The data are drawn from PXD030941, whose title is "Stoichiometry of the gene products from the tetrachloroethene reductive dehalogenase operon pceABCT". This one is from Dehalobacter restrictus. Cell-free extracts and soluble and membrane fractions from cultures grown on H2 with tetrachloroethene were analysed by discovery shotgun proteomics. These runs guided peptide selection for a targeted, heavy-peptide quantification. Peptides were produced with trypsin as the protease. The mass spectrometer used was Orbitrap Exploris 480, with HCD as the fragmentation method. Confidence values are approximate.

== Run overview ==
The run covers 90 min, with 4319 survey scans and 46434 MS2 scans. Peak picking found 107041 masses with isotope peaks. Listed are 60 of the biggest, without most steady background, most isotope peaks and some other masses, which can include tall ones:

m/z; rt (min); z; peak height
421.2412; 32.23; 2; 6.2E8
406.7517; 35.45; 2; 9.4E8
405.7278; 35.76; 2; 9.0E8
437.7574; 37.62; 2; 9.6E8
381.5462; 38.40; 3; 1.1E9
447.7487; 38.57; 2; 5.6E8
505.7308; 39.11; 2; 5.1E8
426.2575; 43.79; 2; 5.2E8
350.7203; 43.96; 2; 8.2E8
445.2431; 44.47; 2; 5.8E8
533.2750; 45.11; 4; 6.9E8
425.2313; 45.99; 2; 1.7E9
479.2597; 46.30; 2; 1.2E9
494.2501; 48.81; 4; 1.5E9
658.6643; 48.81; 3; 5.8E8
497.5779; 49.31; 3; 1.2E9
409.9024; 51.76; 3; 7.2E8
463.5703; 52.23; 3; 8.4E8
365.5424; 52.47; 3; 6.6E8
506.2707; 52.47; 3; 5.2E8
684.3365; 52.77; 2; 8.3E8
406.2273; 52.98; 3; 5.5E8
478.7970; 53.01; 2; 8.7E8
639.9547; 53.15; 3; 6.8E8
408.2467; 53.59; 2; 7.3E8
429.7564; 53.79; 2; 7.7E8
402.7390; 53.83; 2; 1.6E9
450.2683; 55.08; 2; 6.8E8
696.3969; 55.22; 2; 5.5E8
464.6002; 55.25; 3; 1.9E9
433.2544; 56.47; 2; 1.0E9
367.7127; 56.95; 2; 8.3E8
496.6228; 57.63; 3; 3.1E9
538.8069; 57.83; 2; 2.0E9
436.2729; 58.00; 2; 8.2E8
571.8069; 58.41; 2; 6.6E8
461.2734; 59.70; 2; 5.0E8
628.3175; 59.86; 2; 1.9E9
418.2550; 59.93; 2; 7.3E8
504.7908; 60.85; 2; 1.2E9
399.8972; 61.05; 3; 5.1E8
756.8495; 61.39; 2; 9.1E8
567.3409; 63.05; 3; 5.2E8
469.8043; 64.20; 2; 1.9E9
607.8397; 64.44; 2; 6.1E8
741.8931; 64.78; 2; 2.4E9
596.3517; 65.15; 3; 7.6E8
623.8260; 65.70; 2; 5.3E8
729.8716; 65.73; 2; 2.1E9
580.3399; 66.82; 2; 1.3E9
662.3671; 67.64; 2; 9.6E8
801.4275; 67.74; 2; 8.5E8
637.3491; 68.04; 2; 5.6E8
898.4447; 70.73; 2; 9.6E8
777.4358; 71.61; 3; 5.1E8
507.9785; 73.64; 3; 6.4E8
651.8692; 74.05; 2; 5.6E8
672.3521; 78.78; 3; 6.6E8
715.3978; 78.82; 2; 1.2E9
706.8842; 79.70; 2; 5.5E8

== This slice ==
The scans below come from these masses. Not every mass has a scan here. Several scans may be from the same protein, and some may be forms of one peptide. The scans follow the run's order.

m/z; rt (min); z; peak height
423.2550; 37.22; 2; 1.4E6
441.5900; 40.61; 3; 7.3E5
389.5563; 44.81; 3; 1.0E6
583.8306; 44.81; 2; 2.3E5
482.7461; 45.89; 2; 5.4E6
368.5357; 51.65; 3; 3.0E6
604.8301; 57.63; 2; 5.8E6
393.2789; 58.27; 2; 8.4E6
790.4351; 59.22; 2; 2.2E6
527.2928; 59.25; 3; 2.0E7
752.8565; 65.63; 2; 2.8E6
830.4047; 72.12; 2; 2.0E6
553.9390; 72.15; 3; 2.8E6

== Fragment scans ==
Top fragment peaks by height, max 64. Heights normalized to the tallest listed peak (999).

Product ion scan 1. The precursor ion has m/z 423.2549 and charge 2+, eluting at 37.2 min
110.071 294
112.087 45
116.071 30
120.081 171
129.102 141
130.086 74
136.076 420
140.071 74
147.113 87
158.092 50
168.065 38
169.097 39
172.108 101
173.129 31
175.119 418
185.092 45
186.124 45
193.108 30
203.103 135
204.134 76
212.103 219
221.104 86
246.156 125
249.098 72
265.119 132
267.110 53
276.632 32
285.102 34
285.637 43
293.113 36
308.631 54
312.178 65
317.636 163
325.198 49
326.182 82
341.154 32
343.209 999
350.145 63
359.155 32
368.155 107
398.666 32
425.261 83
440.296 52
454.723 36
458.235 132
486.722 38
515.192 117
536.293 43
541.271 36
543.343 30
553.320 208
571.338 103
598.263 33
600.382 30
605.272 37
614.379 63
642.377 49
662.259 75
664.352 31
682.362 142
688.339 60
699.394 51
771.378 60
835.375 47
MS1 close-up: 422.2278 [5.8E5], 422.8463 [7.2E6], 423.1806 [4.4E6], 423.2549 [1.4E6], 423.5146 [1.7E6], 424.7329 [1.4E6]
First choice: RLVAMAGK, 70%; else anything else, 30%
Protein: Stage 0 sporulation protein A homolog (GQ588_05055, A0A857DHS7), if the peptide is right
Labelled peaks: 553.320 b5-H2O | 682.362 b7-NH3 | 129.102 y1-H2O | 571.338 b5 | 147.113 y1 | 204.134 y2 | 130.086 y1-NH3 | 614.379 a6 | 440.296 b4 | 699.394 b7 | 642.377 b6 | 112.087 R-NH3 immonium | 186.124 y2-H2O | 543.343 a5
Probably mixed in: TEHM(+15.99)FM(+15.99)DPAR (3+), giving 175.119 y1 | 246.156 y2 | 343.209 y3 | 368.155 b3 | 458.235 y4 | 515.192 b4 | 605.272 y5 | 662.259 b5

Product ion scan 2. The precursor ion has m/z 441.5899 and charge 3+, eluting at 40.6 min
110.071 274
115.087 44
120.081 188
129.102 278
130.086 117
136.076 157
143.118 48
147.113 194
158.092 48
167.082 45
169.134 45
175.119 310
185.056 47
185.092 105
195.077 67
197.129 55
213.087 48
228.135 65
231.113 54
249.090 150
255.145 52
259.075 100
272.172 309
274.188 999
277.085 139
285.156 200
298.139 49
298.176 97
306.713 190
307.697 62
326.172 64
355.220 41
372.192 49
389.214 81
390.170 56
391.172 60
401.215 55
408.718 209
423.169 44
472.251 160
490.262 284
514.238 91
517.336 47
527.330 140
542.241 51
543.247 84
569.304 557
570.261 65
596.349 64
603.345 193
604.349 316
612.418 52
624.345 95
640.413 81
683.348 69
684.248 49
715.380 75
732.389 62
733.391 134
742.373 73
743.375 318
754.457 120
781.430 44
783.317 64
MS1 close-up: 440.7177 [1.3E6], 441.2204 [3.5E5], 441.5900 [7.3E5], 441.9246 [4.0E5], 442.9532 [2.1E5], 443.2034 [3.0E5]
First choice: RKLEINPAEPR, 99%
Protein: Stage 0 sporulation protein A homolog (GQ588_05055, A0A857DHS7)
Labelled peaks: 569.304 y5 | 175.119 y1 | 272.172 y2 | 285.156 y5^2 | 472.251 y4 | 527.330 b4 | 754.457 b6 | 640.413 b5 | 683.348 y6 | 401.215 y3 | 612.418 a5 | 255.145 y2-NH3 | 298.139 internal PAE | 158.092 y1-NH3
Probably mixed in: M(+15.99)EITDVR (2+), giving 274.188 y2 | 277.085 b2 | 389.214 y3 | 390.170 b3 | 490.262 y4 | 603.345 y5 | 732.389 y6

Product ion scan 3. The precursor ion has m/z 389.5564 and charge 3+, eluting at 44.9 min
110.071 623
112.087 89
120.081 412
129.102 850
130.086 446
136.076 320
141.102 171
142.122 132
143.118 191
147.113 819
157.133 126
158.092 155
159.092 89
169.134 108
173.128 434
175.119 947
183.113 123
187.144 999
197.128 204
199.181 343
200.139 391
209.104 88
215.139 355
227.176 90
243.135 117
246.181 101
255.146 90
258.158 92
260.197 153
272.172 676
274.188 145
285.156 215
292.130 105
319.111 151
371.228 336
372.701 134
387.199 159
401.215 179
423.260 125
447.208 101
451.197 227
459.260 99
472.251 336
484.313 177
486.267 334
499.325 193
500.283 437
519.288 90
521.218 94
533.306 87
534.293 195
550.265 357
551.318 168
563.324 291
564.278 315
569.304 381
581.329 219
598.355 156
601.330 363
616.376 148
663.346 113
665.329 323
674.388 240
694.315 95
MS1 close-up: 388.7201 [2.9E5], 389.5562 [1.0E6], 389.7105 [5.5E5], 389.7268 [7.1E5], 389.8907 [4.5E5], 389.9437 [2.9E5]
Against scan 2, the neutral mass is about 156.10 Da lighter. Recurring here: scan 2's y1, y2, y3, y4, y5 and y5^2. Moved by the same mass: scan 2's b4 to 371.228 (b3 here), b5 to 484.313 (b4 here), b6 to 598.355 (b5 here).
First choice: KLEINPAEPR, 99%
Protein: Stage 0 sporulation protein A homolog (GQ588_05055, A0A857DHS7)
Labelled peaks: 175.119 y1 | 272.172 y2 | 569.304 y5 | 371.228 b3 | 472.251 y4 | 581.329 b5-NH3 | 285.156 y5^2 | 401.215 y3 | 484.313 b4 | 598.355 b5 | 158.092 y1-NH3 | 255.146 y2-NH3 | 112.087 R-NH3 immonium

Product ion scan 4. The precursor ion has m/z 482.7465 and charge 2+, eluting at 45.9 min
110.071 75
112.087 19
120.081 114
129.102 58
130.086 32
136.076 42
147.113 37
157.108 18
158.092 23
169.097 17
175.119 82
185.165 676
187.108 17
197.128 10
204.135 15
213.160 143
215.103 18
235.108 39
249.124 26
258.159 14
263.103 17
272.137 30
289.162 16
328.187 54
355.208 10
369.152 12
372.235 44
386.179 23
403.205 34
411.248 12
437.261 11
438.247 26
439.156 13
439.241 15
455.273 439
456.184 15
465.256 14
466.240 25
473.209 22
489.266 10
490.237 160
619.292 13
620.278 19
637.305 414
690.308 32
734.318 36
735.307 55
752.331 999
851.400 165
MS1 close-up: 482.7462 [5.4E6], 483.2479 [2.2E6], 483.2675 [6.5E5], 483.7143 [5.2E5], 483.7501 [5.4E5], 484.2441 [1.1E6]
First choice: LVDFSNNR, 99%
Protein: Chromosomal replication initiator protein DnaA (dnaA, A0A857DE77)
Labelled peaks: 752.331 y6 | 185.165 a2 | 637.305 y5 | 851.400 y7 | 490.237 y4 | 213.160 b2 | 120.081 F immonium | 175.119 y1 | 735.307 y6-NH3 | 328.187 b3 | 235.108 internal FS | 734.318 y6-H2O | 403.205 y3 | 272.137 y2-NH3 | 386.179 y3-NH3 | 158.092 y1-NH3 | 473.209 y4-NH3 | 620.278 y5-NH3 | 112.087 R-NH3 immonium | 215.103 internal VD | 157.108 y1-H2O | 187.108 internal VD-CO | 263.103 internal DF | 289.162 y2 | 619.292 y5-H2O

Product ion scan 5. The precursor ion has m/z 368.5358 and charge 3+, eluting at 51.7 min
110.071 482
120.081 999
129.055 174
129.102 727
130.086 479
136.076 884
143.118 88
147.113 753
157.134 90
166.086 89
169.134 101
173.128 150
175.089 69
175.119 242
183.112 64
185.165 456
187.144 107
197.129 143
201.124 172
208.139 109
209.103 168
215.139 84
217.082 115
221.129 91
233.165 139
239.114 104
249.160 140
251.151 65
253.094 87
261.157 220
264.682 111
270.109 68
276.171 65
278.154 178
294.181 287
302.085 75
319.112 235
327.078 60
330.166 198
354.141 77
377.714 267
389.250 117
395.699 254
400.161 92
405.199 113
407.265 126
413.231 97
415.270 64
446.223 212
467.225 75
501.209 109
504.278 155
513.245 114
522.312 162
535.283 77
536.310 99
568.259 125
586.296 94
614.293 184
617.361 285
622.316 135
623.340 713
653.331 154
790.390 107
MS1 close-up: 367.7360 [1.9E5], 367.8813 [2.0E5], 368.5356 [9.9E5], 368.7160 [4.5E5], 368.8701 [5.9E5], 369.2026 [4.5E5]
First choice: VLTHDFIMK, 99%
Protein: Stage 0 sporulation protein A homolog (GQ588_05055, A0A857DHS7)
Labelled peaks: 120.081 F immonium | 147.113 y1 | 129.102 y1-H2O | 110.071 H immonium | 130.086 y1-NH3 | 185.165 a2 | 395.699 y6^2 | 446.223 y7^2 | 278.154 y2 | 653.331 y5 | 513.245 internal HDFI | 501.209 internal THDF | 790.390 y6 | 400.161 internal HDF | 354.141 internal THD | 467.225 internal LTHD

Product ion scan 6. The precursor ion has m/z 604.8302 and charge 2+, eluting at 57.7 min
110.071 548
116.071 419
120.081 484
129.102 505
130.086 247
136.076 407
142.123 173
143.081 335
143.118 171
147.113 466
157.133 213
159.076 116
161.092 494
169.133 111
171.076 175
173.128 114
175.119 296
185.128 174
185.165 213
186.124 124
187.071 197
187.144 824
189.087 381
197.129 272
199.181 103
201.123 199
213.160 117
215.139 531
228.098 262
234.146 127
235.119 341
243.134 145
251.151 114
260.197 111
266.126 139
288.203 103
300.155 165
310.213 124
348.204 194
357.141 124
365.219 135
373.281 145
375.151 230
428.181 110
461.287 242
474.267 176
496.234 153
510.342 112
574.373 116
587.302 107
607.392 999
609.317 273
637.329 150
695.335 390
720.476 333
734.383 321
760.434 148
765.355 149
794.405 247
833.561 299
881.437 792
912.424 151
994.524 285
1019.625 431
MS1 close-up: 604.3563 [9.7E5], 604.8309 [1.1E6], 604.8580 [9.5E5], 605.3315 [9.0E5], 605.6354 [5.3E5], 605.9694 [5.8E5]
First choice: LTISVSNEFAK, 99%
Protein: Chromosomal replication initiator protein DnaA (dnaA, A0A857DE77)
Labelled peaks: 187.144 a2 | 881.437 y8 | 215.139 b2 | 129.102 y1-H2O | 120.081 F immonium | 147.113 y1 | 695.335 y6 | 994.524 y9 | 197.129 b2-H2O | 130.086 y1-NH3 | 794.405 y7 | 201.123 y2-NH3 | 365.219 y3 | 310.213 b3-H2O
Probably mixed in: HQVMIIEDNPYGELR (3+), giving 175.119 y1 | 266.126 b2 | 288.203 y2 | 474.267 y4 | 496.234 b4 | 609.317 b5 | 637.329 y5 | 734.383 y6

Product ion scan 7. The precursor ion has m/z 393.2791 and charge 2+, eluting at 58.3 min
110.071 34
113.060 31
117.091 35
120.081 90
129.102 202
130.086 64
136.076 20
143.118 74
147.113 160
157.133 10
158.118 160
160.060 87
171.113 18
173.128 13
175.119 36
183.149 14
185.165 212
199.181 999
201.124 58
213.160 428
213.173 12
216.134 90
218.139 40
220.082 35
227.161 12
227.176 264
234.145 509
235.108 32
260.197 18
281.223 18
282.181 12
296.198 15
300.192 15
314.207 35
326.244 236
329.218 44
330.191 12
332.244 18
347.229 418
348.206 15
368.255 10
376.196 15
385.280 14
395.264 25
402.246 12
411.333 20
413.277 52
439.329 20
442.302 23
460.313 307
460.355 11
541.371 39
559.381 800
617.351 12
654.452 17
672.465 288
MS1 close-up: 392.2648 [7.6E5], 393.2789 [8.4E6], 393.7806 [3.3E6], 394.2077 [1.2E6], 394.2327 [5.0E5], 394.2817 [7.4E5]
First choice: IIVLLSK, 98%
Protein: Stage 0 sporulation protein A homolog (GQ588_05055, A0A857DHS7)
Labelled peaks: 199.181 a2 | 559.381 y5 | 234.145 y2 | 213.160 internal IV | 347.229 y3 | 460.313 y4 | 672.465 y6 | 227.176 b2 | 326.244 b3 | 185.165 internal IV-CO | 129.102 y1-H2O | 147.113 y1 | 216.134 y2-H2O | 130.086 y1-NH3 | 201.124 internal LS | 413.277 internal VLLS | 329.218 y3-H2O | 541.371 y5-H2O | 314.207 internal LLS | 442.302 y4-H2O | 439.329 b4 | 411.333 a4 | 654.452 y6-H2O | 296.198 internal LLS-H2O | 173.128 internal LS-CO

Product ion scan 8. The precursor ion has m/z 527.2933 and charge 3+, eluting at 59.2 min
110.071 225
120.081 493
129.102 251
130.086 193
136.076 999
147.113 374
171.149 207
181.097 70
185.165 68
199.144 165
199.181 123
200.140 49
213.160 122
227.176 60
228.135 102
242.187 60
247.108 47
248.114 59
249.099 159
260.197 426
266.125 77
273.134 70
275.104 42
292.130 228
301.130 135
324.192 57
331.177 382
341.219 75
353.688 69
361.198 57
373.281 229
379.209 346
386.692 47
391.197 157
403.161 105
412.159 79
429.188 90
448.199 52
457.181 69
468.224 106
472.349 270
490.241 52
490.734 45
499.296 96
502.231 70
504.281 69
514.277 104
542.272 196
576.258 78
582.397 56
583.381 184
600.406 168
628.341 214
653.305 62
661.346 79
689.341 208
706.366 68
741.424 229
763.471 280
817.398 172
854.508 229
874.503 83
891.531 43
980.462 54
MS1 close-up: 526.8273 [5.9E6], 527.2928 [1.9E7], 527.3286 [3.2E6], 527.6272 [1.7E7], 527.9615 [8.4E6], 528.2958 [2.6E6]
First choice: LQHYFQYQVILK, 50%; else LQHYFQYQVIIK, 50%
Labelled peaks under the best match: 136.076 Y immonium | 120.081 F immonium | 260.197 y2 | 147.113 y1 | 379.209 b3 | 763.471 y6 | 472.349 y4 | 129.102 y1-H2O | 373.281 y3 | 292.130 internal QY | 110.071 H immonium | 689.341 b5 | 542.272 b4 | 130.086 y1-NH3 | 583.381 y5-NH3 | 817.398 b6 | 600.406 y5 | 391.197 internal YQV | 301.130 internal HY | 199.181 internal IL-CO | 213.160 internal VI | 514.277 a4 | 228.135 internal QV | 429.188 internal QHY | 874.503 y7-NH3 | 661.346 y10-NH3^2 | 576.258 internal QHYF | 266.125 internal QH | 341.219 internal QVI | 273.134 internal HY-CO | 504.281 internal YQVI | 185.165 internal VI-CO | 242.187 y2-H2O | 227.176 internal IL | 361.198 b3-H2O | 980.462 b7 | 448.199 internal HYF | 200.140 internal QV-CO | 490.734 b7^2 | 891.531 y7

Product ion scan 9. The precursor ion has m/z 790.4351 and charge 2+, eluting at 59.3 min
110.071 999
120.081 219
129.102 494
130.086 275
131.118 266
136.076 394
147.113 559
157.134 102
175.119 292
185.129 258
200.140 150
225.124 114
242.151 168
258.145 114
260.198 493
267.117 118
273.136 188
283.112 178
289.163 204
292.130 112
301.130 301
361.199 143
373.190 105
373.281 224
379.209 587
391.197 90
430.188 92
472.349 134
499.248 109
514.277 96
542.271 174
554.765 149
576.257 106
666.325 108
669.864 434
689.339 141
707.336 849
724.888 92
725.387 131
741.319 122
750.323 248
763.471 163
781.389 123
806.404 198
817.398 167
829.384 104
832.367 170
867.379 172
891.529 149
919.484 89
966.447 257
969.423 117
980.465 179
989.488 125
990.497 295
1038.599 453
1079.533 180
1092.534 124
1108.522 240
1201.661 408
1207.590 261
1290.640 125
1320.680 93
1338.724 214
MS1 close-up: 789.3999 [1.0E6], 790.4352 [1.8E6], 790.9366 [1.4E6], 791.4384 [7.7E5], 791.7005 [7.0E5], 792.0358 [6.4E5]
First choice: LQHYFQYQVILK, 50%; else LQHYFQYQVIIK, 50%
Labelled peaks under the best match: 110.071 H immonium | 379.209 b3 | 147.113 y1 | 129.102 y1-H2O | 260.198 y2 | 1038.599 y8 | 669.864 y10^2 | 1201.661 y9 | 136.076 Y immonium | 301.130 internal HY | 130.086 y1-NH3 | 1207.590 b9 | 1108.522 b8 | 373.281 y3 | 120.081 F immonium | 1338.724 y10 | 273.136 internal HY-CO | 980.465 b7 | 542.271 b4 | 242.151 b2 | 817.398 b6 | 763.471 y6 | 891.529 y7 | 554.765 b8^2 | 361.199 b3-H2O | 689.339 b5 | 472.349 y4 | 725.387 y11-NH3^2 | 225.124 b2-NH3 | 292.130 internal QY | 576.257 internal QHYF | 514.277 a4 | 1320.680 b10 | 391.197 internal YQV

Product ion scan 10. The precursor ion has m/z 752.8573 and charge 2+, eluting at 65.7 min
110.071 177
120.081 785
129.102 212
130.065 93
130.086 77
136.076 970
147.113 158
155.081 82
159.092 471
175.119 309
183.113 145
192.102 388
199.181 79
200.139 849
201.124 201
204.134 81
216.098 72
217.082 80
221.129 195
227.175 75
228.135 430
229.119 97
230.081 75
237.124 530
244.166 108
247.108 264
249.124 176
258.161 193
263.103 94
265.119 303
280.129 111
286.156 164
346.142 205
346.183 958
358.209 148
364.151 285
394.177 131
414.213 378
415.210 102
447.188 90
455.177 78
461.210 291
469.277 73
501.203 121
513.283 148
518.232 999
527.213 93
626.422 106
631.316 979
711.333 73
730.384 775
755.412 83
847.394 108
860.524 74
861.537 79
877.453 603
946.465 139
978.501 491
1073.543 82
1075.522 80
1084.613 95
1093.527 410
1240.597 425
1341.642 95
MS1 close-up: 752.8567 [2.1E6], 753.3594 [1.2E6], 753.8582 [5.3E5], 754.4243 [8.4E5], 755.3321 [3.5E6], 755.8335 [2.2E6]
First choice: YTFDTFVIGN(+0.98)GNR, 98%
Protein: Chromosomal replication initiator protein DnaA (dnaA, A0A857DE77)
Labelled peaks: 518.232 y5 | 631.316 y6 | 136.076 Y immonium | 346.183 y3 | 120.081 F immonium | 730.384 y7 | 877.453 y8 | 237.124 a2 | 978.501 y9 | 1240.597 y11 | 1093.527 y10 | 175.119 y1 | 265.119 b2 | 461.210 y4 | 364.151 internal TFD | 247.108 b2-H2O | 346.142 internal TFD-H2O | 221.129 internal TF-CO | 249.124 internal TF | 394.177 b3-H2O | 501.203 y5-NH3 | 1341.642 y12 | 263.103 internal FD | 527.213 b4 | 1075.522 y10-H2O | 217.082 internal DT

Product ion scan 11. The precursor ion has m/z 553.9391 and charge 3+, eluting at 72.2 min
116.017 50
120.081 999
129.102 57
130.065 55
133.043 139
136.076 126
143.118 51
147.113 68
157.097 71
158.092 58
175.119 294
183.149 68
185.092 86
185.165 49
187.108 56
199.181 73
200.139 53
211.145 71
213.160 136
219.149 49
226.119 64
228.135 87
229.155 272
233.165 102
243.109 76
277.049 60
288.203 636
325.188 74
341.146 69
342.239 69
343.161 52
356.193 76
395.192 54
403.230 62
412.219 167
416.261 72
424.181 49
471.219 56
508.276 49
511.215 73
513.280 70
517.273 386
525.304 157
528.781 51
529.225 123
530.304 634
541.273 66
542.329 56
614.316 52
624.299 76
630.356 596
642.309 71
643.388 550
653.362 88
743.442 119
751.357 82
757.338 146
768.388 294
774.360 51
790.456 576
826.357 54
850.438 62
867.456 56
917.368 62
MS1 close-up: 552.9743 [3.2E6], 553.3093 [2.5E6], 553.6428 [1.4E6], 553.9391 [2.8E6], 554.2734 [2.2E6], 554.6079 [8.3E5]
First choice: SPQDTIDC(+57.02)IINDIR, 99%
Protein: Adenosylcobinamide kinase (GQ588_08430, A0A857DIA5)
Labelled peaks: 288.203 y2 | 630.356 y5 | 517.273 y4 | 175.119 y1 | 757.338 b7 | 133.043 C(cam) immonium | 529.225 b5 | 743.442 y6 | 185.092 b2 | 624.299 b6-H2O | 511.215 b5-H2O | 157.097 a2 | 642.309 b6 | 341.146 internal PQD | 403.230 y3 | 917.368 b8 | 158.092 y1-NH3 | 614.316 a6 | 343.161 internal IND

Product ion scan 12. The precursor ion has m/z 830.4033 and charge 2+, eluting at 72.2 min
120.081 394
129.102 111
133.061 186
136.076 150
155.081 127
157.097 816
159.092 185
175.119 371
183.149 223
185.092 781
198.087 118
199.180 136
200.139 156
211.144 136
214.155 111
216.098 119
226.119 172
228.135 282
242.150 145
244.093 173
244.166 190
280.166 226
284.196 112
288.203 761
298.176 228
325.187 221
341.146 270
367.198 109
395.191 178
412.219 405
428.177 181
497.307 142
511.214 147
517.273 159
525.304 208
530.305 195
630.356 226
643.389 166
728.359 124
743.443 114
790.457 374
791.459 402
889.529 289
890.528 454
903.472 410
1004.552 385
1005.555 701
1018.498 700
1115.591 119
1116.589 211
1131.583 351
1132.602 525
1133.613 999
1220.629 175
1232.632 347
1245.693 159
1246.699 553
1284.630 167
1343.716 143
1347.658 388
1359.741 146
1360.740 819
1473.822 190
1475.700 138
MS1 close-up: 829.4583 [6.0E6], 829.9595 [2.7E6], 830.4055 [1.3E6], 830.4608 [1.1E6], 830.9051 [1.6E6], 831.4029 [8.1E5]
The same neutral mass as scan 11, at another charge and at about the same time. Recurring here: that scan's b2, y1, y2, y4, y5 and y6.
First choice: SPQDTIDC(+57.02)IINDIR, 99%
Protein: Adenosylcobinamide kinase (GQ588_08430, A0A857DIA5)
Labelled peaks: 157.097 a2 | 185.092 b2 | 288.203 y2 | 1018.498 y8 | 903.472 y7 | 1347.658 y11 | 175.119 y1 | 1131.583 y9 | 1232.632 y10 | 341.146 internal PQD | 630.356 y5 | 428.177 b4 | 517.273 y4 | 511.214 b5-H2O | 743.443 y6
Probably mixed in: SPINLQDVFLNQIR (2+), giving 298.176 b3 | 412.219 b4 | 525.304 b5 | 530.305 y4 | 643.389 y5 | 790.457 y6 | 889.529 y7 | 1004.552 y8 | 1245.693 y10 | 1359.741 y11

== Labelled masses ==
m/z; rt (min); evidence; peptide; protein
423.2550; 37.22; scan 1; RLVAMAGK (uncertain); Stage 0 sporulation protein A homolog (A0A857DHS7), if the peptide is right
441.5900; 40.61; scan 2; RKLEINPAEPR; Stage 0 sporulation protein A homolog (A0A857DHS7)
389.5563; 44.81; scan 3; KLEINPAEPR; Stage 0 sporulation protein A homolog (A0A857DHS7)
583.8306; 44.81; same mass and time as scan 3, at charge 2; KLEINPAEPR; Stage 0 sporulation protein A homolog (A0A857DHS7)
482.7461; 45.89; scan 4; LVDFSNNR; dnaA
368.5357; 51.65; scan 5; VLTHDFIMK; Stage 0 sporulation protein A homolog (A0A857DHS7)
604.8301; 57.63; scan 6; LTISVSNEFAK; dnaA
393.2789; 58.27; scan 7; IIVLLSK; Stage 0 sporulation protein A homolog (A0A857DHS7)
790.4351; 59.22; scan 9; LQHYFQYQVILK (I or L uncertain); -
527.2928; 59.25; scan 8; LQHYFQYQVILK (I or L uncertain); -
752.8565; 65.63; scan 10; YTFDTFVIGN(+0.98)GNR; dnaA
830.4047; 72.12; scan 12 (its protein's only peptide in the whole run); SPQDTIDC(+57.02)IINDIR; Adenosylcobinamide kinase (A0A857DIA5) (rests on one peptide)
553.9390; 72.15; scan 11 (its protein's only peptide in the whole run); SPQDTIDC(+57.02)IINDIR; Adenosylcobinamide kinase (A0A857DIA5) (rests on one peptide)

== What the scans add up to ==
- Scans 2, 3, 5 and 7: 4 peptides of Stage 0 sporulation protein A homolog (GQ588_05055, A0A857DHS7). These scans cover residues 166-172, 177-185 and 207-217 of its 233 residues. Scan 1 may belong here too.
- Scans 4, 6 and 10: 3 peptides of Chromosomal replication initiator protein DnaA (dnaA, A0A857DE77). These scans cover residues 37-55 and 112-124 of its 445 residues.